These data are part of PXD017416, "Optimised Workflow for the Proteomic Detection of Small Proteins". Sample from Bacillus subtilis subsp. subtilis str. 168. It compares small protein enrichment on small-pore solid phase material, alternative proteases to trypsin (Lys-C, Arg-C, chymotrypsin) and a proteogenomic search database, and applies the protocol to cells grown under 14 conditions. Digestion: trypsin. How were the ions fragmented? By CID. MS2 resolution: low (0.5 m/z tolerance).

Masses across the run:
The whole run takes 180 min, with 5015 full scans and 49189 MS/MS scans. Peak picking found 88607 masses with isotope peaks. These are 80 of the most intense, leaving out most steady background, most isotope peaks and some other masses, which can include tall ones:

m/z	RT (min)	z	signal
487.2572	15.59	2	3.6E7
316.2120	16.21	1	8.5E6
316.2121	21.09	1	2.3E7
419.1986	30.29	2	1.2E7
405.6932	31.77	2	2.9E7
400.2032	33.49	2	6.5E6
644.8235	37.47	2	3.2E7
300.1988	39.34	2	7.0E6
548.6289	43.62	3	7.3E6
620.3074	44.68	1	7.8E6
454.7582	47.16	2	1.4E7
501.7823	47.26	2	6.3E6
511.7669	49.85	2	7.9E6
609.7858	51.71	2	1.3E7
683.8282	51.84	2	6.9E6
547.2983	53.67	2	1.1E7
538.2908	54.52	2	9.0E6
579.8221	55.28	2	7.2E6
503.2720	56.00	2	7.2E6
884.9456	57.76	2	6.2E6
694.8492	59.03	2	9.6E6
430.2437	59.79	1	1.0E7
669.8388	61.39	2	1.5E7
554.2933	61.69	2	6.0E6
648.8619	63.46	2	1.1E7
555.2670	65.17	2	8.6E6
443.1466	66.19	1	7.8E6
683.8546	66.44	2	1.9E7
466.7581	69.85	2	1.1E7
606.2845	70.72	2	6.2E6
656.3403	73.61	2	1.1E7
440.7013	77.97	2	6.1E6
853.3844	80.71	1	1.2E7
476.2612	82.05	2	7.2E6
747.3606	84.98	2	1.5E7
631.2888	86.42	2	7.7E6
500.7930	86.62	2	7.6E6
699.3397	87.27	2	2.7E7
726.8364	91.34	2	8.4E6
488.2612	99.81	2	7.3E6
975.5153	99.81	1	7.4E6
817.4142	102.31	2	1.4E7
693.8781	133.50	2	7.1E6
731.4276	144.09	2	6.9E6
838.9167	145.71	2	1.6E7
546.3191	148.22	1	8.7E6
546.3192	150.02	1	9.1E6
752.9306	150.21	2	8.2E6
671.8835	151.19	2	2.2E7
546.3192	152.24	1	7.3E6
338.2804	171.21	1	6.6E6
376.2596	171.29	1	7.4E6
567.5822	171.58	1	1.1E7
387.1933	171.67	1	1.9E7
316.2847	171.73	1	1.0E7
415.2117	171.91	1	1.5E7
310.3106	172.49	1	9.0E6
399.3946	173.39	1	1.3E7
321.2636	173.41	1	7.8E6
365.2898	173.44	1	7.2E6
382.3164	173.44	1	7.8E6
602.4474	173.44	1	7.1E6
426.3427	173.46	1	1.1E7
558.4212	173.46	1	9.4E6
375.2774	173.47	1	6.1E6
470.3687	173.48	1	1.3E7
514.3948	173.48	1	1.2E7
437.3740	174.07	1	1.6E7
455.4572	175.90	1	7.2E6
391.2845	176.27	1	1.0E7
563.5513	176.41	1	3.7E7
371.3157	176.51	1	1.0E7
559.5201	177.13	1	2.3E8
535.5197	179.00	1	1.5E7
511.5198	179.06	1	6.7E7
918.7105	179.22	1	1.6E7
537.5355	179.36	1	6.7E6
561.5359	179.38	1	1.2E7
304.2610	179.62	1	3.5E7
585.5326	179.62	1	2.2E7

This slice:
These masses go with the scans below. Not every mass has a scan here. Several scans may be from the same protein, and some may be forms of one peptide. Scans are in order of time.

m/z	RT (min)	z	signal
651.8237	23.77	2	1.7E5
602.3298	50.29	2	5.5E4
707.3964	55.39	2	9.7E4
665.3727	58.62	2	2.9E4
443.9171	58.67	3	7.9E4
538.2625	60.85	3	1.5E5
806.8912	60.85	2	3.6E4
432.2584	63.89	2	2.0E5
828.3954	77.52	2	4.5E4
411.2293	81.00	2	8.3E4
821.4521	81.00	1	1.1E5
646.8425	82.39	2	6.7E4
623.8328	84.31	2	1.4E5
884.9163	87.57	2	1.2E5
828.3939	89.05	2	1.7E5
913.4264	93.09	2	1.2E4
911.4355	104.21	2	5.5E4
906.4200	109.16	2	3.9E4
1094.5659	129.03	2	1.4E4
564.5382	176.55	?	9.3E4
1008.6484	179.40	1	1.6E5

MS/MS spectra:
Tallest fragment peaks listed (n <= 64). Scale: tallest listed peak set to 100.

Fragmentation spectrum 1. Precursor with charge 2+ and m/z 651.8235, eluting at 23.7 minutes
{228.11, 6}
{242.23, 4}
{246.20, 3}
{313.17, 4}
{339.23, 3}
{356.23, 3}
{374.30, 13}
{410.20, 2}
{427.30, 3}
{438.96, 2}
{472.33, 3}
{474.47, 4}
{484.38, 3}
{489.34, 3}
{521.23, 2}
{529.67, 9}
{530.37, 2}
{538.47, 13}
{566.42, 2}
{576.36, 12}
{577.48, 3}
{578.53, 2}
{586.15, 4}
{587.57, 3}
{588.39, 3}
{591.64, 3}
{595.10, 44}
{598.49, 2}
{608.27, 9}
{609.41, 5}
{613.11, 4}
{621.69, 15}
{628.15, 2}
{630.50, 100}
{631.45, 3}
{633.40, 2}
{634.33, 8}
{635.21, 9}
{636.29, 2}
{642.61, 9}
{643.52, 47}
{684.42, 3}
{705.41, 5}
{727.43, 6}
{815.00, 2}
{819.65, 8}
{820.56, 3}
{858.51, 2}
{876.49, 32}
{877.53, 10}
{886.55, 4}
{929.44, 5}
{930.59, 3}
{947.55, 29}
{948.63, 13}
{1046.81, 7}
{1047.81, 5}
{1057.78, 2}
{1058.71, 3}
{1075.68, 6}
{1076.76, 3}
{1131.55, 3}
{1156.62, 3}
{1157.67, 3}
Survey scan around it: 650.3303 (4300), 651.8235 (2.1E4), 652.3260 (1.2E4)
Leading candidate: [+43.0058]-ALQAGNESDARK
Certainty: very likely
Peak identities:
{228.11, 6} b_2
{242.23, 4} unassigned
{246.20, 3} unassigned
{313.17, 4} unassigned
{339.23, 3} b_3-NH3
{356.23, 3} b_3
{374.30, 13} y_3
{410.20, 2} unassigned
{427.30, 3} b_4
{438.96, 2} unassigned
{472.33, 3} y_4-NH3
{474.47, 4} unassigned
{484.38, 3} b_5
{489.34, 3} y_4
{521.23, 2} unassigned
{529.67, 9} unassigned
{530.37, 2} unassigned
{538.47, 13} y_10²⁺
{566.42, 2} unassigned
{576.36, 12} y_5
{577.48, 3} y_5 iso1
{578.53, 2} unassigned
{586.15, 4} unassigned
{587.57, 3} unassigned
{588.39, 3} unassigned
{591.64, 3} unassigned
{595.10, 44} y_11²⁺
{598.49, 2} b_6
{608.27, 9} unassigned
{609.41, 5} unassigned
{613.11, 4} unassigned
{621.69, 15} unassigned
{628.15, 2} unassigned
{630.50, 100} unassigned
{631.45, 3} unassigned
{633.40, 2} unassigned
{634.33, 8} unassigned
{635.21, 9} unassigned
{636.29, 2} unassigned
{642.61, 9} precursor-H2O²⁺
{643.52, 47} unassigned
{684.42, 3} unassigned
{705.41, 5} y_6
{727.43, 6} b_7
{815.00, 2} unassigned
{819.65, 8} y_7
{820.56, 3} y_7 iso1
{858.51, 2} y_8-H2O
{876.49, 32} y_8
{877.53, 10} y_8 iso1
{886.55, 4} unassigned
{929.44, 5} b_9
{930.59, 3} b_9 iso1
{947.55, 29} y_9
{948.63, 13} y_9 iso1
{1046.81, 7} unassigned
{1047.81, 5} unassigned
{1057.78, 2} unassigned
{1058.71, 3} unassigned
{1075.68, 6} y_10
{1076.76, 3} y_10 iso1
{1131.55, 3} unassigned
{1156.62, 3} b_11
{1157.67, 3} b_11 iso1

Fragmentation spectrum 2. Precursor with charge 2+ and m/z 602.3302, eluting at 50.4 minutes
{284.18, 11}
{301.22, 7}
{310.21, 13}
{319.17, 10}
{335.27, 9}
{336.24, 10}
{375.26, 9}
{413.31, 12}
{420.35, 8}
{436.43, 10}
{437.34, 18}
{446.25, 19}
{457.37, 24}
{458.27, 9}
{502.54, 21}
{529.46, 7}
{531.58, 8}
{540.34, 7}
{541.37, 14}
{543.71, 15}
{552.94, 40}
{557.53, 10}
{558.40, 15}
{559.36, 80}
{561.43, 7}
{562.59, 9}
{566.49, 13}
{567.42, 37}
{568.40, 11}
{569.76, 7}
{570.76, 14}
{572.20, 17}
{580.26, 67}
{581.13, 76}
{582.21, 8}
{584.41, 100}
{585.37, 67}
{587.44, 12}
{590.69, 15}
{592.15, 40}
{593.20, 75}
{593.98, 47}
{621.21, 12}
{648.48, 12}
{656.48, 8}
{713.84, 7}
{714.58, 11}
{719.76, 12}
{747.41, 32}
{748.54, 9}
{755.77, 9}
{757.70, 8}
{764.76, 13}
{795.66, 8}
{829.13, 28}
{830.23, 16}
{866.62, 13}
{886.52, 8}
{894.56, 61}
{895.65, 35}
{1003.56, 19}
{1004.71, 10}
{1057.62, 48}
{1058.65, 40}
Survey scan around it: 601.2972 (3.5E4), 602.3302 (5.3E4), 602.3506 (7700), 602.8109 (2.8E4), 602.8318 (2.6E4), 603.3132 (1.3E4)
Leading candidate: VTGSRFVFYK
Certainty: likely
Peak identities:
{284.18, 11} unassigned
{301.22, 7} unassigned
{310.21, 13} y_2
{319.17, 10} unassigned
{335.27, 9} unassigned
{336.24, 10} unassigned
{375.26, 9} unassigned
{413.31, 12} unassigned
{420.35, 8} unassigned
{436.43, 10} unassigned
{437.34, 18} unassigned
{446.25, 19} unassigned
{457.37, 24} y_3
{458.27, 9} y_3 iso1
{502.54, 21} y_8²⁺
{529.46, 7} b_9²⁺
{531.58, 8} unassigned
{540.34, 7} unassigned
{541.37, 14} unassigned
{543.71, 15} unassigned
{552.94, 40} y_9²⁺
{557.53, 10} unassigned
{558.40, 15} unassigned
{559.36, 80} unassigned
{561.43, 7} unassigned
{562.59, 9} unassigned
{566.49, 13} unassigned
{567.42, 37} unassigned
{568.40, 11} unassigned
{569.76, 7} unassigned
{570.76, 14} unassigned
{572.20, 17} unassigned
{580.26, 67} unassigned
{581.13, 76} unassigned
{582.21, 8} unassigned
{584.41, 100} unassigned
{585.37, 67} unassigned
{587.44, 12} unassigned
{590.69, 15} unassigned
{592.15, 40} unassigned
{593.20, 75} precursor-H2O²⁺
{593.98, 47} unassigned
{621.21, 12} unassigned
{648.48, 12} b_6
{656.48, 8} unassigned
{713.84, 7} unassigned
{714.58, 11} unassigned
{719.76, 12} unassigned
{747.41, 32} b_7
{748.54, 9} b_7 iso1
{755.77, 9} unassigned
{757.70, 8} unassigned
{764.76, 13} unassigned
{795.66, 8} unassigned
{829.13, 28} unassigned
{830.23, 16} unassigned
{866.62, 13} unassigned
{886.52, 8} unassigned
{894.56, 61} b_8
{895.65, 35} b_8 iso1
{1003.56, 19} y_8
{1004.71, 10} y_8 iso1
{1057.62, 48} b_9
{1058.65, 40} b_9 iso1

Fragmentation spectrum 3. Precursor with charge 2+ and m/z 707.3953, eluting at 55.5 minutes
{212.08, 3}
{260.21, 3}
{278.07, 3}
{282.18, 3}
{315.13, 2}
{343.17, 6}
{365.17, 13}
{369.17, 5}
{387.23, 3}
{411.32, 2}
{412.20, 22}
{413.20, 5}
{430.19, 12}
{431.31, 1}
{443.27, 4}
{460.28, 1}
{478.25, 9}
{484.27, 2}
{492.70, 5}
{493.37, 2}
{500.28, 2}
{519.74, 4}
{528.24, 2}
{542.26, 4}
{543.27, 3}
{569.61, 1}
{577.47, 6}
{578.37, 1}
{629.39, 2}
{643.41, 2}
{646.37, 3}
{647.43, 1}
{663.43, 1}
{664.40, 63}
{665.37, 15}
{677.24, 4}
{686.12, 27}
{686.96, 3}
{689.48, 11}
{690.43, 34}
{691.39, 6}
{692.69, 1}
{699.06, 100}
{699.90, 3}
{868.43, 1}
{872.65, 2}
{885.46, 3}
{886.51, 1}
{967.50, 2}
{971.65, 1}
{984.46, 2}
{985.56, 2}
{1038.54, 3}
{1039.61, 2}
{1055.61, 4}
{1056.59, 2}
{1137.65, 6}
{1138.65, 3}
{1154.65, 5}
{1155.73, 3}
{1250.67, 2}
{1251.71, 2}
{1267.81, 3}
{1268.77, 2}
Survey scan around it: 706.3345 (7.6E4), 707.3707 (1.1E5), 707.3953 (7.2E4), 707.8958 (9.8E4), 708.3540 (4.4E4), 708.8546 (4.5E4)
Leading candidate: [+43.0058]-RNEVSQQVAVLK
Certainty: toss-up
Peak identities:
{212.08, 3} unassigned
{260.21, 3} y_2
{278.07, 3} unassigned
{282.18, 3} unassigned
{315.13, 2} unassigned
{343.17, 6} unassigned
{365.17, 13} unassigned
{369.17, 5} unassigned
{387.23, 3} unassigned
{411.32, 2} unassigned
{412.20, 22} y_4-H2O
{413.20, 5} y_4-H2O iso1
{430.19, 12} y_4
{431.31, 1} y_4 iso1
{443.27, 4} b_3
{460.28, 1} unassigned
{478.25, 9} unassigned
{484.27, 2} unassigned
{492.70, 5} unassigned
{493.37, 2} unassigned
{500.28, 2} unassigned
{519.74, 4} unassigned
{528.24, 2} unassigned
{542.26, 4} b_4
{543.27, 3} unassigned
{569.61, 1} unassigned
{577.47, 6} unassigned
{578.37, 1} unassigned
{629.39, 2} unassigned
{643.41, 2} unassigned
{646.37, 3} unassigned
{647.43, 1} unassigned
{663.43, 1} unassigned
{664.40, 63} unassigned
{665.37, 15} unassigned
{677.24, 4} unassigned
{686.12, 27} unassigned
{686.96, 3} unassigned
{689.48, 11} unassigned
{690.43, 34} unassigned
{691.39, 6} unassigned
{692.69, 1} unassigned
{699.06, 100} unassigned
{699.90, 3} unassigned
{868.43, 1} unassigned
{872.65, 2} unassigned
{885.46, 3} b_7
{886.51, 1} b_7 iso1
{967.50, 2} unassigned
{971.65, 1} unassigned
{984.46, 2} b_8
{985.56, 2} b_8 iso1
{1038.54, 3} b_9-NH3
{1039.61, 2} b_9-NH3 iso1
{1055.61, 4} b_9
{1056.59, 2} b_9 iso1
{1137.65, 6} b_10-NH3
{1138.65, 3} b_10-NH3 iso1
{1154.65, 5} b_10
{1155.73, 3} b_10 iso1
{1250.67, 2} b_11-NH3
{1251.71, 2} b_11-NH3 iso1
{1267.81, 3} b_11
{1268.77, 2} b_11 iso1

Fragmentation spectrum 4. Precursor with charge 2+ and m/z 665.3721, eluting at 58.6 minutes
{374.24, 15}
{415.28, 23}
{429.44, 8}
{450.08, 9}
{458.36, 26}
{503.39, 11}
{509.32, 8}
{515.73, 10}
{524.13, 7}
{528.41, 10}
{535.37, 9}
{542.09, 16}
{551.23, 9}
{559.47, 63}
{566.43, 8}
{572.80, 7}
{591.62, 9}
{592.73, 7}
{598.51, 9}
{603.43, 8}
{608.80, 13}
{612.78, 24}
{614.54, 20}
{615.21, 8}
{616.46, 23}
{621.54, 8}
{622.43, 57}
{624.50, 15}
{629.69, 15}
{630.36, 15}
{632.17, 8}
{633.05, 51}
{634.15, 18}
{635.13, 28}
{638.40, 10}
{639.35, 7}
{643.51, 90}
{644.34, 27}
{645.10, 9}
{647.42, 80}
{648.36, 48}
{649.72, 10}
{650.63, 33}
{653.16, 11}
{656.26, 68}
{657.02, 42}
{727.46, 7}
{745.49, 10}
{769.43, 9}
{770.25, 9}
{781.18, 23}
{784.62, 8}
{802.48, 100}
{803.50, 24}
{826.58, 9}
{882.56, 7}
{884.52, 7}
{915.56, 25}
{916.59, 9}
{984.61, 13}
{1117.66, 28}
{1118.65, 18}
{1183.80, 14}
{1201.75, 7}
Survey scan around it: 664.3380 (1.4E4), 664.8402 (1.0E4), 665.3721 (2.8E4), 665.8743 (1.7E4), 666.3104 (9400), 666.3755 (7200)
Leading candidate: LVSDIGELEARK
Certainty: near certain
Peak identities:
{374.24, 15} y_3
{415.28, 23} b_4
{429.44, 8} unassigned
{450.08, 9} unassigned
{458.36, 26} y_8²⁺
{503.39, 11} y_4
{509.32, 8} unassigned
{515.73, 10} unassigned
{524.13, 7} unassigned
{528.41, 10} b_5
{535.37, 9} unassigned
{542.09, 16} unassigned
{551.23, 9} unassigned
{559.47, 63} y_10²⁺
{566.43, 8} unassigned
{572.80, 7} unassigned
{591.62, 9} unassigned
{592.73, 7} unassigned
{598.51, 9} unassigned
{603.43, 8} unassigned
{608.80, 13} unassigned
{612.78, 24} unassigned
{614.54, 20} unassigned
{615.21, 8} unassigned
{616.46, 23} y_5
{621.54, 8} unassigned
{622.43, 57} unassigned
{624.50, 15} unassigned
{629.69, 15} unassigned
{630.36, 15} unassigned
{632.17, 8} unassigned
{633.05, 51} unassigned
{634.15, 18} unassigned
{635.13, 28} unassigned
{638.40, 10} unassigned
{639.35, 7} unassigned
{643.51, 90} unassigned
{644.34, 27} unassigned
{645.10, 9} unassigned
{647.42, 80} unassigned
{648.36, 48} unassigned
{649.72, 10} unassigned
{650.63, 33} unassigned
{653.16, 11} unassigned
{656.26, 68} precursor-H2O²⁺
{657.02, 42} unassigned
{727.46, 7} y_6-H2O
{745.49, 10} y_6
{769.43, 9} unassigned
{770.25, 9} unassigned
{781.18, 23} unassigned
{784.62, 8} y_7-H2O
{802.48, 100} y_7
{803.50, 24} y_7 iso1
{826.58, 9} unassigned
{882.56, 7} unassigned
{884.52, 7} unassigned
{915.56, 25} y_8
{916.59, 9} y_8 iso1
{984.61, 13} unassigned
{1117.66, 28} y_10
{1118.65, 18} y_10 iso1
{1183.80, 14} b_11
{1201.75, 7} unassigned

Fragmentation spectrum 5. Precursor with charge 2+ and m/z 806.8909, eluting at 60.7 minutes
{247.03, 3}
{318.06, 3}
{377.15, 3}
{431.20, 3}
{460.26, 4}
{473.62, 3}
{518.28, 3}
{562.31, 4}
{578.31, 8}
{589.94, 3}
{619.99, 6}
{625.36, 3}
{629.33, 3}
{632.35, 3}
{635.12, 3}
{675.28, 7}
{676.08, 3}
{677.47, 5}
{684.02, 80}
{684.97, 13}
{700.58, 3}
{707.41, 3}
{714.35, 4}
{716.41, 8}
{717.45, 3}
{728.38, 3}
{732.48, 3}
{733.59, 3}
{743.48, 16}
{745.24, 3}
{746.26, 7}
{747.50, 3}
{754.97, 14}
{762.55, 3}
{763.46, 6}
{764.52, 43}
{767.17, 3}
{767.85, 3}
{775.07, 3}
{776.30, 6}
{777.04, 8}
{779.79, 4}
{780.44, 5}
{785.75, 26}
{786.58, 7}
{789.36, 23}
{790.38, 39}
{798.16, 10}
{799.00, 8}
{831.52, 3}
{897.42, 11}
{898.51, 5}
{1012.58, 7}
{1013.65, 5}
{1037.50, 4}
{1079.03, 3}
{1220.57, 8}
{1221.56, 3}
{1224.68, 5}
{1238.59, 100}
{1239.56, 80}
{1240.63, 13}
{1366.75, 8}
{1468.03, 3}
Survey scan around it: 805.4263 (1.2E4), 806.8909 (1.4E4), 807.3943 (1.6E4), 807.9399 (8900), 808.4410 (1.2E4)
Leading candidate: FVKPEDSYEELEK
Certainty: near certain
Peak identities:
{247.03, 3} unassigned
{318.06, 3} unassigned
{377.15, 3} unassigned
{431.20, 3} unassigned
{460.26, 4} unassigned
{473.62, 3} unassigned
{518.28, 3} y_4
{562.31, 4} unassigned
{578.31, 8} unassigned
{589.94, 3} unassigned
{619.99, 6} y_10²⁺
{625.36, 3} unassigned
{629.33, 3} y_5-H2O
{632.35, 3} unassigned
{635.12, 3} unassigned
{675.28, 7} unassigned
{676.08, 3} unassigned
{677.47, 5} unassigned
{684.02, 80} y_11²⁺
{684.97, 13} unassigned
{700.58, 3} unassigned
{707.41, 3} unassigned
{714.35, 4} unassigned
{716.41, 8} b_6
{717.45, 3} b_6 iso1
{728.38, 3} unassigned
{732.48, 3} unassigned
{733.59, 3} y_12²⁺
{743.48, 16} unassigned
{745.24, 3} unassigned
{746.26, 7} unassigned
{747.50, 3} unassigned
{754.97, 14} unassigned
{762.55, 3} unassigned
{763.46, 6} unassigned
{764.52, 43} unassigned
{767.17, 3} unassigned
{767.85, 3} unassigned
{775.07, 3} unassigned
{776.30, 6} unassigned
{777.04, 8} unassigned
{779.79, 4} unassigned
{780.44, 5} unassigned
{785.75, 26} unassigned
{786.58, 7} unassigned
{789.36, 23} unassigned
{790.38, 39} unassigned
{798.16, 10} precursor-H2O²⁺
{799.00, 8} unassigned
{831.52, 3} unassigned
{897.42, 11} y_7
{898.51, 5} y_7 iso1
{1012.58, 7} y_8
{1013.65, 5} y_8 iso1
{1037.50, 4} unassigned
{1079.03, 3} unassigned
{1220.57, 8} y_10-H2O
{1221.56, 3} unassigned
{1224.68, 5} b_10
{1238.59, 100} y_10
{1239.56, 80} y_10 iso1
{1240.63, 13} unassigned
{1366.75, 8} y_11
{1468.03, 3} unassigned

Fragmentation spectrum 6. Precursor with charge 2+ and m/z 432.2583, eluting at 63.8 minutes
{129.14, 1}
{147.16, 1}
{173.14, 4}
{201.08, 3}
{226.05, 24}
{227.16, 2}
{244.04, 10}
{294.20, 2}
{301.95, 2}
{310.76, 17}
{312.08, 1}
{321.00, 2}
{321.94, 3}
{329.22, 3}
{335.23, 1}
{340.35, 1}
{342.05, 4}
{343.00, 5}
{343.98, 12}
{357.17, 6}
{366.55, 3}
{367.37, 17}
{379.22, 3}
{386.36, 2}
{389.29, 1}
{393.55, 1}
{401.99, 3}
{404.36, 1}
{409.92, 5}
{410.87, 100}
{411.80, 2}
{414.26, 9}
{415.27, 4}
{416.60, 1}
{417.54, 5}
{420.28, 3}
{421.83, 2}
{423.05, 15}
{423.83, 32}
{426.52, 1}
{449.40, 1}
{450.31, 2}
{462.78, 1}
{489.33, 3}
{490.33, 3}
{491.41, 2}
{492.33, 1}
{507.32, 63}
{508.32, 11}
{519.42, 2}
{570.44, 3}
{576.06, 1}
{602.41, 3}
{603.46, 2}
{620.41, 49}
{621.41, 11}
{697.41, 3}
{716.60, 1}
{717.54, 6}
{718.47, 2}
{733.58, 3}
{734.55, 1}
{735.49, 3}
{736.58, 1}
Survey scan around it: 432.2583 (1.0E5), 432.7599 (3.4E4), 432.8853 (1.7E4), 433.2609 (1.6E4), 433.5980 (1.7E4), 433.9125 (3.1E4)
Leading candidate: [+43.0058]-SIIGRFK
Certainty: very likely
Peak identities:
{129.14, 1} unassigned
{147.16, 1} unassigned
{173.14, 4} unassigned
{201.08, 3} unassigned
{226.05, 24} b_2-H2O
{227.16, 2} unassigned
{244.04, 10} b_2
{294.20, 2} unassigned
{301.95, 2} unassigned
{310.76, 17} y_5²⁺
{312.08, 1} unassigned
{321.00, 2} unassigned
{321.94, 3} unassigned
{329.22, 3} a_3
{335.23, 1} unassigned
{340.35, 1} unassigned
{342.05, 4} unassigned
{343.00, 5} unassigned
{343.98, 12} unassigned
{357.17, 6} b_3
{366.55, 3} unassigned
{367.37, 17} y_6²⁺
{379.22, 3} unassigned
{386.36, 2} unassigned
{389.29, 1} unassigned
{393.55, 1} unassigned
{401.99, 3} unassigned
{404.36, 1} unassigned
{409.92, 5} unassigned
{410.87, 100} unassigned
{411.80, 2} unassigned
{414.26, 9} b_4
{415.27, 4} unassigned
{416.60, 1} unassigned
{417.54, 5} unassigned
{420.28, 3} unassigned
{421.83, 2} unassigned
{423.05, 15} precursor-H2O²⁺
{423.83, 32} unassigned
{426.52, 1} unassigned
{449.40, 1} unassigned
{450.31, 2} y_3
{462.78, 1} unassigned
{489.33, 3} y_4-H2O
{490.33, 3} y_4-NH3
{491.41, 2} unassigned
{492.33, 1} unassigned
{507.32, 63} y_4
{508.32, 11} y_4 iso1
{519.42, 2} unassigned
{570.44, 3} b_5
{576.06, 1} unassigned
{602.41, 3} y_5-H2O
{603.46, 2} unassigned
{620.41, 49} y_5
{621.41, 11} y_5 iso1
{697.41, 3} unassigned
{716.60, 1} unassigned
{717.54, 6} b_6
{718.47, 2} b_6 iso1
{733.58, 3} y_6
{734.55, 1} y_6 iso1
{735.49, 3} unassigned
{736.58, 1} unassigned

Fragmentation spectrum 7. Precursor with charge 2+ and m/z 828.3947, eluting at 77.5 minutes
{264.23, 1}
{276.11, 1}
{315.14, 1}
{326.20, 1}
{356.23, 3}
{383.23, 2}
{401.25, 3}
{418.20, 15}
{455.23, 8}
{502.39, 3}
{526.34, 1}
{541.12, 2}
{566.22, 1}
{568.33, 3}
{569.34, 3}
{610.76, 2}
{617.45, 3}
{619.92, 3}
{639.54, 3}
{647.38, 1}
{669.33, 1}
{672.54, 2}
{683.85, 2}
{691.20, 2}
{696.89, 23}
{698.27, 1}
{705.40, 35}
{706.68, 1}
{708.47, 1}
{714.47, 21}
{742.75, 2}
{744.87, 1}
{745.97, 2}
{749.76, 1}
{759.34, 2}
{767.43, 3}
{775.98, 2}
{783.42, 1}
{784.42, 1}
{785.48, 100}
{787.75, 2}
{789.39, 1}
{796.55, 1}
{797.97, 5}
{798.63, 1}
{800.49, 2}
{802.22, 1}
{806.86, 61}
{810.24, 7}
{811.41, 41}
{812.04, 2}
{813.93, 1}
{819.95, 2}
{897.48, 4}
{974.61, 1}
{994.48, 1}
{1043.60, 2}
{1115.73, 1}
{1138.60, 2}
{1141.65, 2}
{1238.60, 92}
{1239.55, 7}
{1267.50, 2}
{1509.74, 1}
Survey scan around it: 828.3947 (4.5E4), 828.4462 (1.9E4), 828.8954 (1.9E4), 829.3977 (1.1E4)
Leading candidate: [+43.0058]-FVKPEDSYEELEK
Certainty: toss-up
Other candidates: FVK[+43.0058]PEDSYEELEK - toss-up
The doubt is over which residue is modified.
Peak identities for the leading candidate:
{264.23, 1} unassigned
{276.11, 1} unassigned
{315.14, 1} unassigned
{326.20, 1} unassigned
{356.23, 3} unassigned
{383.23, 2} unassigned
{401.25, 3} b_3-NH3
{418.20, 15} b_3
{455.23, 8} unassigned
{502.39, 3} unassigned
{526.34, 1} unassigned
{541.12, 2} unassigned
{566.22, 1} unassigned
{568.33, 3} unassigned
{569.34, 3} unassigned
{610.76, 2} unassigned
{617.45, 3} unassigned
{619.92, 3} y_10²⁺
{639.54, 3} unassigned
{647.38, 1} unassigned
{669.33, 1} unassigned
{672.54, 2} unassigned
{683.85, 2} y_11²⁺
{691.20, 2} unassigned
{696.89, 23} unassigned
{698.27, 1} unassigned
{705.40, 35} unassigned
{706.68, 1} unassigned
{708.47, 1} unassigned
{714.47, 21} unassigned
{742.75, 2} unassigned
{744.87, 1} unassigned
{745.97, 2} unassigned
{749.76, 1} unassigned
{759.34, 2} unassigned
{767.43, 3} unassigned
{775.98, 2} unassigned
{783.42, 1} unassigned
{784.42, 1} unassigned
{785.48, 100} unassigned
{787.75, 2} unassigned
{789.39, 1} unassigned
{796.55, 1} unassigned
{797.97, 5} unassigned
{798.63, 1} unassigned
{800.49, 2} unassigned
{802.22, 1} unassigned
{806.86, 61} unassigned
{810.24, 7} y_6
{811.41, 41} unassigned
{812.04, 2} unassigned
{813.93, 1} unassigned
{819.95, 2} unassigned
{897.48, 4} y_7
{974.61, 1} unassigned
{994.48, 1} unassigned
{1043.60, 2} unassigned
{1115.73, 1} unassigned
{1138.60, 2} unassigned
{1141.65, 2} unassigned
{1238.60, 92} y_10
{1239.55, 7} unassigned
{1267.50, 2} b_10
{1509.74, 1} unassigned

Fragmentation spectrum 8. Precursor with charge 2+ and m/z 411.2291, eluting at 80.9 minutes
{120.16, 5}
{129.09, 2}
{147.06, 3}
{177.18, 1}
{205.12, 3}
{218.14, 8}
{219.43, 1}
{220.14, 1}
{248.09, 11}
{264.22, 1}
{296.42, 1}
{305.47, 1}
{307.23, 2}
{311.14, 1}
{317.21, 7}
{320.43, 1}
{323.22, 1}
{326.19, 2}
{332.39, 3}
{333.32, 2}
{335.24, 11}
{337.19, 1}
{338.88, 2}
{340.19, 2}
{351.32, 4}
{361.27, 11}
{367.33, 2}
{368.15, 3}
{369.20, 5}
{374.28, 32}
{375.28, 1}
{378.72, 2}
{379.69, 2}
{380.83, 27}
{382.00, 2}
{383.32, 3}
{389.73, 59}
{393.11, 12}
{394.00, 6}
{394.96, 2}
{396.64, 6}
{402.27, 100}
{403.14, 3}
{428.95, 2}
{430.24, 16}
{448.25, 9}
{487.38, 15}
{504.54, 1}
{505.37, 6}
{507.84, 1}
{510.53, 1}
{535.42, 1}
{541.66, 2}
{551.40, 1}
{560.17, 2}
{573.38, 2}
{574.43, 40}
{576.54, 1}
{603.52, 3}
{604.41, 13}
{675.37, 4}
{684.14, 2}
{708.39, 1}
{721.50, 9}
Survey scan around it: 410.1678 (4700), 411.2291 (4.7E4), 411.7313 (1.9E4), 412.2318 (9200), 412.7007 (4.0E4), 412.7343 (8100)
Leading candidate: [+43.0058]-GFSLGVAK
Certainty: very likely
Peak identities:
{120.16, 5} F immonium
{129.09, 2} y_1-H2O
{147.06, 3} y_1
{177.18, 1} unassigned
{205.12, 3} unassigned
{218.14, 8} y_2
{219.43, 1} unassigned
{220.14, 1} unassigned
{248.09, 11} b_2
{264.22, 1} unassigned
{296.42, 1} unassigned
{305.47, 1} unassigned
{307.23, 2} a_3
{311.14, 1} unassigned
{317.21, 7} unassigned
{320.43, 1} unassigned
{323.22, 1} unassigned
{326.19, 2} unassigned
{332.39, 3} unassigned
{333.32, 2} unassigned
{335.24, 11} b_3
{337.19, 1} unassigned
{338.88, 2} unassigned
{340.19, 2} unassigned
{351.32, 4} unassigned
{361.27, 11} y_7²⁺
{367.33, 2} unassigned
{368.15, 3} unassigned
{369.20, 5} unassigned
{374.28, 32} y_4
{375.28, 1} y_4 iso1
{378.72, 2} unassigned
{379.69, 2} unassigned
{380.83, 27} unassigned
{382.00, 2} unassigned
{383.32, 3} unassigned
{389.73, 59} unassigned
{393.11, 12} unassigned
{394.00, 6} unassigned
{394.96, 2} unassigned
{396.64, 6} unassigned
{402.27, 100} precursor-H2O²⁺
{403.14, 3} unassigned
{428.95, 2} unassigned
{430.24, 16} b_4-H2O
{448.25, 9} b_4
{487.38, 15} y_5
{504.54, 1} unassigned
{505.37, 6} b_5
{507.84, 1} unassigned
{510.53, 1} unassigned
{535.42, 1} unassigned
{541.66, 2} unassigned
{551.40, 1} unassigned
{560.17, 2} unassigned
{573.38, 2} unassigned
{574.43, 40} y_6
{576.54, 1} unassigned
{603.52, 3} unassigned
{604.41, 13} b_6
{675.37, 4} b_7
{684.14, 2} unassigned
{708.39, 1} unassigned
{721.50, 9} y_7

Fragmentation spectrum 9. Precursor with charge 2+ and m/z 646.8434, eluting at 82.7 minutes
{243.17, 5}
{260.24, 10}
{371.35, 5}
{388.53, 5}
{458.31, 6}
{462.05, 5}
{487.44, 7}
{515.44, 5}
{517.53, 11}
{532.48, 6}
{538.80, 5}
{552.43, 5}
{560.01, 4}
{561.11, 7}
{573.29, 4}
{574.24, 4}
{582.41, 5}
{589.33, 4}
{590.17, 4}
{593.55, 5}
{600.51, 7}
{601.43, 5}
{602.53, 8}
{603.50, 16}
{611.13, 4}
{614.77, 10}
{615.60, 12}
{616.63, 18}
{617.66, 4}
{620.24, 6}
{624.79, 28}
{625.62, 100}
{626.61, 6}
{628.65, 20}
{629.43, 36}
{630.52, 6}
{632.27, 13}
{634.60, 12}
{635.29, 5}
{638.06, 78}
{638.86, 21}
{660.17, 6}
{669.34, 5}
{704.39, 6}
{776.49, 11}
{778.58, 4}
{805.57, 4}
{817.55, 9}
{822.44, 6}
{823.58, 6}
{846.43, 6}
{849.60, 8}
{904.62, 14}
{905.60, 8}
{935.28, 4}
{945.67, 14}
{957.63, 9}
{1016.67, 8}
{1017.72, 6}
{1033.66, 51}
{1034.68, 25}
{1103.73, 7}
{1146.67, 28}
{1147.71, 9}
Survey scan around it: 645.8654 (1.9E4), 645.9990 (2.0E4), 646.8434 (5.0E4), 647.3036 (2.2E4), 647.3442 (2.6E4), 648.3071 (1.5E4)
Leading candidate: [+43.0058]-MLRANFQEIK
Certainty: very likely
Peak identities:
{243.17, 5} unassigned
{260.24, 10} a_2 or y_2
{371.35, 5} y_3-H2O
{388.53, 5} unassigned
{458.31, 6} unassigned
{462.05, 5} unassigned
{487.44, 7} a_4
{515.44, 5} b_4
{517.53, 11} y_4 or b_8²⁺
{532.48, 6} unassigned
{538.80, 5} unassigned
{552.43, 5} unassigned
{560.01, 4} y_9²⁺
{561.11, 7} unassigned
{573.29, 4} unassigned
{574.24, 4} unassigned
{582.41, 5} unassigned
{589.33, 4} unassigned
{590.17, 4} unassigned
{593.55, 5} unassigned
{600.51, 7} unassigned
{601.43, 5} unassigned
{602.53, 8} unassigned
{603.50, 16} unassigned
{611.13, 4} unassigned
{614.77, 10} unassigned
{615.60, 12} unassigned
{616.63, 18} unassigned
{617.66, 4} unassigned
{620.24, 6} unassigned
{624.79, 28} unassigned
{625.62, 100} unassigned
{626.61, 6} unassigned
{628.65, 20} unassigned
{629.43, 36} b_5
{630.52, 6} b_5 iso1
{632.27, 13} unassigned
{634.60, 12} unassigned
{635.29, 5} unassigned
{638.06, 78} precursor-H2O²⁺
{638.86, 21} unassigned
{660.17, 6} unassigned
{669.34, 5} unassigned
{704.39, 6} unassigned
{776.49, 11} b_6
{778.58, 4} y_6
{805.57, 4} unassigned
{817.55, 9} unassigned
{822.44, 6} unassigned
{823.58, 6} unassigned
{846.43, 6} unassigned
{849.60, 8} y_7
{904.62, 14} b_7
{905.60, 8} b_7 iso1
{935.28, 4} unassigned
{945.67, 14} unassigned
{957.63, 9} unassigned
{1016.67, 8} b_8-NH3
{1017.72, 6} b_8-NH3 iso1
{1033.66, 51} b_8
{1034.68, 25} b_8 iso1
{1103.73, 7} unassigned
{1146.67, 28} b_9
{1147.71, 9} b_9 iso1

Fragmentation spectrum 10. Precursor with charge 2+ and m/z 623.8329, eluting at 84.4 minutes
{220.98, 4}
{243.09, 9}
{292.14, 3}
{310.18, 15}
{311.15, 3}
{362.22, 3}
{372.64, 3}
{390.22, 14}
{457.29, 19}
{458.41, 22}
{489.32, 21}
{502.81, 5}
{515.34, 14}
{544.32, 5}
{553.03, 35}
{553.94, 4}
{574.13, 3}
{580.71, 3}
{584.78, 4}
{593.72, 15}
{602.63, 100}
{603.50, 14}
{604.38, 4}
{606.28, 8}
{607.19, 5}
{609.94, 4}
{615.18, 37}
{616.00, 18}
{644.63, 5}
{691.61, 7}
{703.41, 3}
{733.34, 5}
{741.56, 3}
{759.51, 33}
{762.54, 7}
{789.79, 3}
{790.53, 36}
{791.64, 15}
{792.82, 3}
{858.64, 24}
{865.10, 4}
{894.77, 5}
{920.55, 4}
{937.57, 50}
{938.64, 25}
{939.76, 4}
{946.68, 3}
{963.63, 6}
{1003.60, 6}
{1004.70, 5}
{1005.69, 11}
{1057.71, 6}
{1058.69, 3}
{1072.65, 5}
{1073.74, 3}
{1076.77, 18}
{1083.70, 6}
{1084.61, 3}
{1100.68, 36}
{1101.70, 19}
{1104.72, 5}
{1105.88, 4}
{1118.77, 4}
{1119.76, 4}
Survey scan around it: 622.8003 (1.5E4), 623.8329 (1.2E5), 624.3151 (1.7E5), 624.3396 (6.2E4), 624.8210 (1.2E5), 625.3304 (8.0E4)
Leading candidate: [+43.0058]-VTGSRFVFYK
Certainty: very likely
Peak identities:
{220.98, 4} unassigned
{243.09, 9} unassigned
{292.14, 3} y_2-H2O
{310.18, 15} y_2
{311.15, 3} unassigned
{362.22, 3} unassigned
{372.64, 3} unassigned
{390.22, 14} unassigned
{457.29, 19} y_3
{458.41, 22} unassigned
{489.32, 21} unassigned
{502.81, 5} unassigned
{515.34, 14} unassigned
{544.32, 5} b_5
{553.03, 35} y_9²⁺
{553.94, 4} unassigned
{574.13, 3} unassigned
{580.71, 3} unassigned
{584.78, 4} unassigned
{593.72, 15} unassigned
{602.63, 100} unassigned
{603.50, 14} unassigned
{604.38, 4} unassigned
{606.28, 8} unassigned
{607.19, 5} unassigned
{609.94, 4} unassigned
{615.18, 37} precursor-H2O²⁺
{616.00, 18} unassigned
{644.63, 5} unassigned
{691.61, 7} unassigned
{703.41, 3} y_5
{733.34, 5} unassigned
{741.56, 3} unassigned
{759.51, 33} unassigned
{762.54, 7} a_7
{789.79, 3} unassigned
{790.53, 36} b_7
{791.64, 15} b_7 iso1
{792.82, 3} unassigned
{858.64, 24} unassigned
{865.10, 4} unassigned
{894.77, 5} unassigned
{920.55, 4} b_8-NH3
{937.57, 50} b_8
{938.64, 25} b_8 iso1
{939.76, 4} unassigned
{946.68, 3} y_7
{963.63, 6} unassigned
{1003.60, 6} y_8
{1004.70, 5} y_8 iso1
{1005.69, 11} unassigned
{1057.71, 6} unassigned
{1058.69, 3} unassigned
{1072.65, 5} a_9
{1073.74, 3} unassigned
{1076.77, 18} unassigned
{1083.70, 6} unassigned
{1084.61, 3} unassigned
{1100.68, 36} b_9
{1101.70, 19} b_9 iso1
{1104.72, 5} y_9
{1105.88, 4} y_9 iso1
{1118.77, 4} unassigned
{1119.76, 4} unassigned

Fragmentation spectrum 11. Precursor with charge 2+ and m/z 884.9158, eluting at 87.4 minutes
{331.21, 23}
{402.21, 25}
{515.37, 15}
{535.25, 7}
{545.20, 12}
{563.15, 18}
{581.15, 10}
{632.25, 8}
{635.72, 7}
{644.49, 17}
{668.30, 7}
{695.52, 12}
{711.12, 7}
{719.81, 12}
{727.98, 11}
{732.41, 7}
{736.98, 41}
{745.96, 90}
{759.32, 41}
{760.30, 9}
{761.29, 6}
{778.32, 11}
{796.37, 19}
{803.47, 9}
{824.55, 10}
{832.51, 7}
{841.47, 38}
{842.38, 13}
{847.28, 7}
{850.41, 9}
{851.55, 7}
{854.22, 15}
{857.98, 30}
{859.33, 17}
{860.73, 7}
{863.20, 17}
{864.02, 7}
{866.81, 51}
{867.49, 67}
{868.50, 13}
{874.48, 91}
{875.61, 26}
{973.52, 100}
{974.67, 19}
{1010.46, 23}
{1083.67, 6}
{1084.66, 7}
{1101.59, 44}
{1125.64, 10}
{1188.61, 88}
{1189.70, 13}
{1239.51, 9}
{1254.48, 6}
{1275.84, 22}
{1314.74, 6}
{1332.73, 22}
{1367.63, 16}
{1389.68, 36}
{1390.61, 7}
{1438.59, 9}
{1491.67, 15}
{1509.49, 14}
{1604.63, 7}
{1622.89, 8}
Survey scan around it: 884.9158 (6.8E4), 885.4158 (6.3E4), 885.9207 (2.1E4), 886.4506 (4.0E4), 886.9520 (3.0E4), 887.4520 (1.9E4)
Leading candidate: YDTGGSSQVDDELAALK
Certainty: near certain
Peak identities:
{331.21, 23} y_3
{402.21, 25} y_4
{515.37, 15} y_5
{535.25, 7} unassigned
{545.20, 12} unassigned
{563.15, 18} b_6-H2O
{581.15, 10} b_6
{632.25, 8} unassigned
{635.72, 7} unassigned
{644.49, 17} y_6
{668.30, 7} b_7
{695.52, 12} y_14²⁺
{711.12, 7} unassigned
{719.81, 12} unassigned
{727.98, 11} unassigned
{732.41, 7} unassigned
{736.98, 41} y_15-H2O²⁺
{745.96, 90} y_15²⁺
{759.32, 41} y_7
{760.30, 9} y_7 iso1
{761.29, 6} unassigned
{778.32, 11} b_8-H2O
{796.37, 19} b_8
{803.47, 9} y_16²⁺
{824.55, 10} unassigned
{832.51, 7} unassigned
{841.47, 38} unassigned
{842.38, 13} unassigned
{847.28, 7} unassigned
{850.41, 9} unassigned
{851.55, 7} unassigned
{854.22, 15} unassigned
{857.98, 30} unassigned
{859.33, 17} unassigned
{860.73, 7} unassigned
{863.20, 17} unassigned
{864.02, 7} unassigned
{866.81, 51} unassigned
{867.49, 67} unassigned
{868.50, 13} unassigned
{874.48, 91} y_8
{875.61, 26} y_8 iso1
{973.52, 100} y_9
{974.67, 19} y_9 iso1
{1010.46, 23} b_10
{1083.67, 6} y_10-H2O
{1084.66, 7} y_10-NH3
{1101.59, 44} y_10
{1125.64, 10} unassigned
{1188.61, 88} y_11
{1189.70, 13} y_11 iso1
{1239.51, 9} unassigned
{1254.48, 6} b_12
{1275.84, 22} y_12
{1314.74, 6} y_13-H2O
{1332.73, 22} y_13
{1367.63, 16} b_13
{1389.68, 36} y_14
{1390.61, 7} y_14 iso1
{1438.59, 9} b_14
{1491.67, 15} b_15-H2O
{1509.49, 14} unassigned
{1604.63, 7} b_16-H2O
{1622.89, 8} unassigned

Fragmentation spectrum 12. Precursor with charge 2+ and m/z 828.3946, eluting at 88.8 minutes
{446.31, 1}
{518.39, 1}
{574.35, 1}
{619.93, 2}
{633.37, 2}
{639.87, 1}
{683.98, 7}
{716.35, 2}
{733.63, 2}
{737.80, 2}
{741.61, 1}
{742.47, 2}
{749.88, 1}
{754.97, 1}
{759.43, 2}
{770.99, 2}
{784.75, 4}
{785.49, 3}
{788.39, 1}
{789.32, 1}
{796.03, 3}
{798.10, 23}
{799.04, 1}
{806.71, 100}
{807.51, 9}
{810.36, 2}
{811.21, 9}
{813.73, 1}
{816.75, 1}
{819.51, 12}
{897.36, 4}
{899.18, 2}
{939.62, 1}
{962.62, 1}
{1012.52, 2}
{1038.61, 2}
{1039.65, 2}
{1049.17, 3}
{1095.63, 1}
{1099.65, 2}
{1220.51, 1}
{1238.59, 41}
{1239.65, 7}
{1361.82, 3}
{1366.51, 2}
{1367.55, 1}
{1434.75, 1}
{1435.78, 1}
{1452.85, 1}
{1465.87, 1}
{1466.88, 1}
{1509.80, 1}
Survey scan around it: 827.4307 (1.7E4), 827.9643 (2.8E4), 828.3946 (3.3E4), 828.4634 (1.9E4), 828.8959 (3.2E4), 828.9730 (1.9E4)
Relative to scan 5, this peptide measures about 43.01 Da heavier. Recurring here: scan 5's y_7, y_8, y_10, y_10²⁺, y_11²⁺ and y_12²⁺. Moved by the same mass: that scan's b_6 to 759.43.
Leading candidate: [+43.0058]-FVKPEDSYEELEK
Certainty: very likely
Peak identities:
{446.31, 1} unassigned
{518.39, 1} unassigned
{574.35, 1} unassigned
{619.93, 2} y_10²⁺
{633.37, 2} unassigned
{639.87, 1} unassigned
{683.98, 7} y_11²⁺
{716.35, 2} unassigned
{733.63, 2} y_12²⁺
{737.80, 2} unassigned
{741.61, 1} unassigned
{742.47, 2} b_6-NH3
{749.88, 1} unassigned
{754.97, 1} unassigned
{759.43, 2} b_6
{770.99, 2} unassigned
{784.75, 4} unassigned
{785.49, 3} unassigned
{788.39, 1} unassigned
{789.32, 1} unassigned
{796.03, 3} unassigned
{798.10, 23} unassigned
{799.04, 1} unassigned
{806.71, 100} unassigned
{807.51, 9} unassigned
{810.36, 2} y_6
{811.21, 9} unassigned
{813.73, 1} unassigned
{816.75, 1} unassigned
{819.51, 12} precursor-H2O²⁺
{897.36, 4} y_7
{899.18, 2} unassigned
{939.62, 1} unassigned
{962.62, 1} unassigned
{1012.52, 2} y_8
{1038.61, 2} unassigned
{1039.65, 2} unassigned
{1049.17, 3} unassigned
{1095.63, 1} unassigned
{1099.65, 2} unassigned
{1220.51, 1} unassigned
{1238.59, 41} y_10
{1239.65, 7} unassigned
{1361.82, 3} unassigned
{1366.51, 2} unassigned
{1367.55, 1} unassigned
{1434.75, 1} unassigned
{1435.78, 1} unassigned
{1452.85, 1} unassigned
{1465.87, 1} unassigned
{1466.88, 1} unassigned
{1509.80, 1} unassigned

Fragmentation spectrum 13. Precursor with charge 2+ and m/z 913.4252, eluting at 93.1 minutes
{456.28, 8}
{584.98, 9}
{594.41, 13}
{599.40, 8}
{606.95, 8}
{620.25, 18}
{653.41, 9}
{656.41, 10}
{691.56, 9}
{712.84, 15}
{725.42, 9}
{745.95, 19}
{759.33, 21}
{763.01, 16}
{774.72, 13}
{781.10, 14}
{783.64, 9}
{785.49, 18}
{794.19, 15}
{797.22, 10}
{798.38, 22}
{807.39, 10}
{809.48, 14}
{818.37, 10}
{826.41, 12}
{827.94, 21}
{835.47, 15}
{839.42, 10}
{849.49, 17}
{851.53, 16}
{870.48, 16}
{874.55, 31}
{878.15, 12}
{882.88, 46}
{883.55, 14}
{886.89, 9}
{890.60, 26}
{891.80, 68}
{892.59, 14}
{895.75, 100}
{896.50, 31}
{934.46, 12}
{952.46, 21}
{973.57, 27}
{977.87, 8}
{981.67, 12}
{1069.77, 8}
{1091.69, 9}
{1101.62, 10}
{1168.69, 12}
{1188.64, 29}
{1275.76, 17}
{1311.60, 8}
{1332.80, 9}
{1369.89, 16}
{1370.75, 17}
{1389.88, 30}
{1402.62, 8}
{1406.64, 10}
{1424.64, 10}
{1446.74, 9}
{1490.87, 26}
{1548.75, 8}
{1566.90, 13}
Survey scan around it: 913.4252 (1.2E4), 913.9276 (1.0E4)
Compared with scan 11, this peptide measures about 57.02 Da heavier. Recurring here: scan 11's y_8, y_9, y_10, y_11, y_12, y_13, y_14 and y_15²⁺. Moved by the same mass: scan 11's b_7 to 725.42, b_12 to 1311.60, b_13 to 1424.64.
Leading candidate: [+57.0215]-YDTGGSSQVDDELAALK
Certainty: likely
Peak identities:
{456.28, 8} unassigned
{584.98, 9} unassigned
{594.41, 13} unassigned
{599.40, 8} unassigned
{606.95, 8} unassigned
{620.25, 18} b_6-H2O
{653.41, 9} unassigned
{656.41, 10} unassigned
{691.56, 9} unassigned
{712.84, 15} unassigned
{725.42, 9} b_7
{745.95, 19} y_15²⁺
{759.33, 21} unassigned
{763.01, 16} unassigned
{774.72, 13} unassigned
{781.10, 14} unassigned
{783.64, 9} unassigned
{785.49, 18} unassigned
{794.19, 15} unassigned
{797.22, 10} unassigned
{798.38, 22} unassigned
{807.39, 10} unassigned
{809.48, 14} unassigned
{818.37, 10} unassigned
{826.41, 12} unassigned
{827.94, 21} unassigned
{835.47, 15} b_8-H2O
{839.42, 10} unassigned
{849.49, 17} unassigned
{851.53, 16} unassigned
{870.48, 16} unassigned
{874.55, 31} y_8
{878.15, 12} unassigned
{882.88, 46} unassigned
{883.55, 14} unassigned
{886.89, 9} unassigned
{890.60, 26} unassigned
{891.80, 68} unassigned
{892.59, 14} unassigned
{895.75, 100} unassigned
{896.50, 31} unassigned
{934.46, 12} b_9-H2O
{952.46, 21} b_9
{973.57, 27} y_9
{977.87, 8} unassigned
{981.67, 12} unassigned
{1069.77, 8} unassigned
{1091.69, 9} unassigned
{1101.62, 10} y_10
{1168.69, 12} unassigned
{1188.64, 29} y_11
{1275.76, 17} y_12
{1311.60, 8} b_12
{1332.80, 9} y_13
{1369.89, 16} unassigned
{1370.75, 17} unassigned
{1389.88, 30} y_14
{1402.62, 8} unassigned
{1406.64, 10} b_13-H2O
{1424.64, 10} b_13
{1446.74, 9} unassigned
{1490.87, 26} y_15
{1548.75, 8} b_15-H2O
{1566.90, 13} unassigned

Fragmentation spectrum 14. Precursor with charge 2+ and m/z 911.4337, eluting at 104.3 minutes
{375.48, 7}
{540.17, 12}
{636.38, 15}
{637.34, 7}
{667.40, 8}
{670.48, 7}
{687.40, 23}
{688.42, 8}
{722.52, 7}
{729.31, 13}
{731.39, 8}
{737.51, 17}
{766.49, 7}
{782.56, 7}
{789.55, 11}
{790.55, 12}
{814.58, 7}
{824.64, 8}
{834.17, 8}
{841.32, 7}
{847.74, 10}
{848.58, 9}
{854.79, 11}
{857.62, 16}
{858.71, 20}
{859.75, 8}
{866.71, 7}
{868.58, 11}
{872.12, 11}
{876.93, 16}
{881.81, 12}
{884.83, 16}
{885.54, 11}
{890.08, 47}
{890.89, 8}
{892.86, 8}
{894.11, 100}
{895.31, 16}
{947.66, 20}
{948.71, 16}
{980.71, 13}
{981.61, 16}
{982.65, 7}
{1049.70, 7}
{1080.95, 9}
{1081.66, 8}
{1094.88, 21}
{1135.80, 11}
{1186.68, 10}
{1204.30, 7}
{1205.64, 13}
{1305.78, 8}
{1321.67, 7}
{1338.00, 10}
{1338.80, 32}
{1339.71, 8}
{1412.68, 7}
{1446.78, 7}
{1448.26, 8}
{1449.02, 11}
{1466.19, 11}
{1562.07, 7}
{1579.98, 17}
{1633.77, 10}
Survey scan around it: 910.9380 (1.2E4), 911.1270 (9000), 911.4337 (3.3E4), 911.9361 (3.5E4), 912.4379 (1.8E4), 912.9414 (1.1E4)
Leading candidate: NQLQDELDQ[+0.9840]TNFDLK
Certainty: very likely
Peak identities:
{375.48, 7} y_3
{540.17, 12} unassigned
{636.38, 15} y_5
{637.34, 7} y_5 iso1
{667.40, 8} unassigned
{670.48, 7} unassigned
{687.40, 23} unassigned
{688.42, 8} unassigned
{722.52, 7} unassigned
{729.31, 13} unassigned
{731.39, 8} unassigned
{737.51, 17} y_6
{766.49, 7} unassigned
{782.56, 7} unassigned
{789.55, 11} unassigned
{790.55, 12} y_13²⁺
{814.58, 7} unassigned
{824.64, 8} b_7-NH3
{834.17, 8} unassigned
{841.32, 7} b_7
{847.74, 10} unassigned
{848.58, 9} unassigned
{854.79, 11} y_14²⁺
{857.62, 16} unassigned
{858.71, 20} unassigned
{859.75, 8} unassigned
{866.71, 7} y_7
{868.58, 11} unassigned
{872.12, 11} unassigned
{876.93, 16} unassigned
{881.81, 12} unassigned
{884.83, 16} unassigned
{885.54, 11} unassigned
{890.08, 47} unassigned
{890.89, 8} unassigned
{892.86, 8} unassigned
{894.11, 100} unassigned
{895.31, 16} unassigned
{947.66, 20} unassigned
{948.71, 16} unassigned
{980.71, 13} unassigned
{981.61, 16} y_8
{982.65, 7} y_8 iso1
{1049.70, 7} unassigned
{1080.95, 9} unassigned
{1081.66, 8} unassigned
{1094.88, 21} y_9
{1135.80, 11} unassigned
{1186.68, 10} b_10
{1204.30, 7} unassigned
{1205.64, 13} y_10-H2O
{1305.78, 8} unassigned
{1321.67, 7} y_11-NH3
{1338.00, 10} unassigned
{1338.80, 32} y_11
{1339.71, 8} y_11 iso1
{1412.68, 7} unassigned
{1446.78, 7} unassigned
{1448.26, 8} unassigned
{1449.02, 11} unassigned
{1466.19, 11} unassigned
{1562.07, 7} y_13-H2O
{1579.98, 17} y_13
{1633.77, 10} unassigned

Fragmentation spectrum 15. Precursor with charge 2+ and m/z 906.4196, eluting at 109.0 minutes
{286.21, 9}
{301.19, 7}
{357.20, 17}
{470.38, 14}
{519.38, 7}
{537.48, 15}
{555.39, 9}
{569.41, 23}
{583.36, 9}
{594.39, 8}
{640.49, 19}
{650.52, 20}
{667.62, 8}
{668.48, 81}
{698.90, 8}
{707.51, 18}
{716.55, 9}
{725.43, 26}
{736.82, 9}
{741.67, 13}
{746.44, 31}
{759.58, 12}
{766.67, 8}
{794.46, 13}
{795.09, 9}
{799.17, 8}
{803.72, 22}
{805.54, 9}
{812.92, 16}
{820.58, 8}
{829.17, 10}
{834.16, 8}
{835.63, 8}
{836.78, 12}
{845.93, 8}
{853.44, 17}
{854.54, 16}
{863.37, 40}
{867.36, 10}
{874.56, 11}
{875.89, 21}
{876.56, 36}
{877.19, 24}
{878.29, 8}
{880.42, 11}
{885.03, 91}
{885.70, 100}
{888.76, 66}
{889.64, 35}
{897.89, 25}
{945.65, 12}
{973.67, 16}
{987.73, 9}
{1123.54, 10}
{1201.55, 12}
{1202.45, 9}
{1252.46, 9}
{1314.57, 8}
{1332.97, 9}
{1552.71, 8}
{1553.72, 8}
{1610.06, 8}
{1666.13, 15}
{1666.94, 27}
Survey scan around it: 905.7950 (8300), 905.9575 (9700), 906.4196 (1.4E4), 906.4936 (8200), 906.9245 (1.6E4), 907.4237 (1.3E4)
Leading candidate: [+43.0058]-YDTGGSSQVDDELAALK
Certainty: long shot
Peak identities:
{286.21, 9} unassigned
{301.19, 7} unassigned
{357.20, 17} unassigned
{470.38, 14} unassigned
{519.38, 7} b_5-H2O
{537.48, 15} b_5
{555.39, 9} unassigned
{569.41, 23} unassigned
{583.36, 9} unassigned
{594.39, 8} unassigned
{640.49, 19} unassigned
{650.52, 20} unassigned
{667.62, 8} unassigned
{668.48, 81} unassigned
{698.90, 8} unassigned
{707.51, 18} unassigned
{716.55, 9} unassigned
{725.43, 26} unassigned
{736.82, 9} unassigned
{741.67, 13} y_7-H2O
{746.44, 31} unassigned
{759.58, 12} y_7
{766.67, 8} unassigned
{794.46, 13} unassigned
{795.09, 9} unassigned
{799.17, 8} unassigned
{803.72, 22} y_16²⁺
{805.54, 9} unassigned
{812.92, 16} unassigned
{820.58, 8} unassigned
{829.17, 10} unassigned
{834.16, 8} unassigned
{835.63, 8} unassigned
{836.78, 12} unassigned
{845.93, 8} unassigned
{853.44, 17} unassigned
{854.54, 16} unassigned
{863.37, 40} unassigned
{867.36, 10} unassigned
{874.56, 11} y_8
{875.89, 21} unassigned
{876.56, 36} unassigned
{877.19, 24} unassigned
{878.29, 8} unassigned
{880.42, 11} unassigned
{885.03, 91} unassigned
{885.70, 100} unassigned
{888.76, 66} unassigned
{889.64, 35} unassigned
{897.89, 25} precursor-H2O²⁺
{945.65, 12} unassigned
{973.67, 16} y_9
{987.73, 9} unassigned
{1123.54, 10} unassigned
{1201.55, 12} unassigned
{1202.45, 9} unassigned
{1252.46, 9} unassigned
{1314.57, 8} unassigned
{1332.97, 9} y_13
{1552.71, 8} b_15
{1553.72, 8} b_15 iso1
{1610.06, 8} unassigned
{1666.13, 15} b_16
{1666.94, 27} unassigned

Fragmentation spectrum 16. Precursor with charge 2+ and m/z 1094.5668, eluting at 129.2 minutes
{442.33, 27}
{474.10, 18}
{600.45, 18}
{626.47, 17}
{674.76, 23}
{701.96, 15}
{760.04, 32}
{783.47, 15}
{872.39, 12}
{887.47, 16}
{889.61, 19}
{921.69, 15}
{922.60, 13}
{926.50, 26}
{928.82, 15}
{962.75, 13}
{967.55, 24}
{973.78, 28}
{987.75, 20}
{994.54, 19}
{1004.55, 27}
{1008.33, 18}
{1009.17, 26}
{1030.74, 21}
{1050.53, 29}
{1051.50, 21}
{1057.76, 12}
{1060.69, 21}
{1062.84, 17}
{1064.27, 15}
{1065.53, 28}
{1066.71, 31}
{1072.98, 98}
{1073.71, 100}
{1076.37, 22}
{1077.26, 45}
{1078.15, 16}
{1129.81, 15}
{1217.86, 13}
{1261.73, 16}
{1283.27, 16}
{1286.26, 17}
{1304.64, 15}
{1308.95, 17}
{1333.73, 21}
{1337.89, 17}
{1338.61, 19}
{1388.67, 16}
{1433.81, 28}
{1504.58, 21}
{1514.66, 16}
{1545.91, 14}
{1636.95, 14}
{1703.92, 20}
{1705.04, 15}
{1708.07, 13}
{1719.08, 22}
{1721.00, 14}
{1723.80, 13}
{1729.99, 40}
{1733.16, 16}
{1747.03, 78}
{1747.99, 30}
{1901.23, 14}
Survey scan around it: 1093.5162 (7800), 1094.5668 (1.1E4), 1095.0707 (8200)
Leading candidate: [+43.0058]-EGYRNILDAASAEEAIPVVK
Certainty: toss-up
Peak identities:
{442.33, 27} y_4
{474.10, 18} unassigned
{600.45, 18} unassigned
{626.47, 17} y_6
{674.76, 23} unassigned
{701.96, 15} unassigned
{760.04, 32} unassigned
{783.47, 15} unassigned
{872.39, 12} b_7-NH3
{887.47, 16} unassigned
{889.61, 19} b_7
{921.69, 15} unassigned
{922.60, 13} unassigned
{926.50, 26} unassigned
{928.82, 15} unassigned
{962.75, 13} unassigned
{967.55, 24} unassigned
{973.78, 28} unassigned
{987.75, 20} unassigned
{994.54, 19} unassigned
{1004.55, 27} b_8
{1008.33, 18} unassigned
{1009.17, 26} unassigned
{1030.74, 21} unassigned
{1050.53, 29} unassigned
{1051.50, 21} unassigned
{1057.76, 12} b_9-H2O
{1060.69, 21} unassigned
{1062.84, 17} unassigned
{1064.27, 15} unassigned
{1065.53, 28} unassigned
{1066.71, 31} unassigned
{1072.98, 98} unassigned
{1073.71, 100} unassigned
{1076.37, 22} unassigned
{1077.26, 45} unassigned
{1078.15, 16} unassigned
{1129.81, 15} unassigned
{1217.86, 13} unassigned
{1261.73, 16} unassigned
{1283.27, 16} unassigned
{1286.26, 17} unassigned
{1304.64, 15} b_12
{1308.95, 17} unassigned
{1333.73, 21} unassigned
{1337.89, 17} unassigned
{1338.61, 19} unassigned
{1388.67, 16} unassigned
{1433.81, 28} b_13
{1504.58, 21} unassigned
{1514.66, 16} unassigned
{1545.91, 14} b_14-NH3
{1636.95, 14} unassigned
{1703.92, 20} unassigned
{1705.04, 15} unassigned
{1708.07, 13} unassigned
{1719.08, 22} unassigned
{1721.00, 14} unassigned
{1723.80, 13} unassigned
{1729.99, 40} b_16-NH3
{1733.16, 16} unassigned
{1747.03, 78} b_16
{1747.99, 30} b_16 iso1
{1901.23, 14} unassigned

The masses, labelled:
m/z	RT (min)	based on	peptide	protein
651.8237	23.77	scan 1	[+43.0058]-ALQAGNESDARK	ydjF
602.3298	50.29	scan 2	VTGSRFVFYK (uncertain)	serS, if the peptide is right
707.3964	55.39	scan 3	[+43.0058]-RNEVSQQVAVLK (uncertain)	serS, if the peptide is right
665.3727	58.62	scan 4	LVSDIGELEARK	ydjF
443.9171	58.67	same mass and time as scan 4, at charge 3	LVSDIGELEARK	ydjF
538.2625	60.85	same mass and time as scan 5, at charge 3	FVKPEDSYEELEK	serS
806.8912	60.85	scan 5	FVKPEDSYEELEK	serS
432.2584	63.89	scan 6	[+43.0058]-SIIGRFK	ydjF
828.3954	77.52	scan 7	[+43.0058]-FVKPEDSYEELEK (site uncertain)	serS
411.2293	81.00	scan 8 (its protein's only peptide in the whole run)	[+43.0058]-GFSLGVAK	pdhI (rests on one peptide)
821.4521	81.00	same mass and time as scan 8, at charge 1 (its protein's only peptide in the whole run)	[+43.0058]-GFSLGVAK	pdhI (rests on one peptide)
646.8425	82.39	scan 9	[+43.0058]-MLRANFQEIK	serS
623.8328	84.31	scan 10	[+43.0058]-VTGSRFVFYK	serS
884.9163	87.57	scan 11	YDTGGSSQVDDELAALK	ydjF
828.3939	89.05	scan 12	[+43.0058]-FVKPEDSYEELEK	serS
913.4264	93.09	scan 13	[+57.0215]-YDTGGSSQVDDELAALK (uncertain)	ydjF, if the peptide is right
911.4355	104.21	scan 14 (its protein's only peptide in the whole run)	NQLQDELDQ[+0.9840]TNFDLK	yvrP (rests on one peptide)
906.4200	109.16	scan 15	[+43.0058]-YDTGGSSQVDDELAALK (only a guess)	ydjF, if the peptide is right
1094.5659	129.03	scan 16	[+43.0058]-EGYRNILDAASAEEAIPVVK (only a guess)	yvrH, if the peptide is right
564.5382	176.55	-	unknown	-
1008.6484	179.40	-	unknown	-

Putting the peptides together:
- Scans 1, 4, 6 and 11: 4 peptides of Phage shock protein A homolog (ydjF, P54617). These scans cover residues 2-8, 78-89, 125-136 and 204-220 of its 227 residues. Scans 13 and 15 may belong here too.
- Scans 5, 7, 9, 10 and 12: 3 peptides of Serine--tRNA ligase (serS, P37464). These scans cover residues 6-15, 158-167 and 289-301 of its 425 residues. Scans 2 and 3 may belong here too.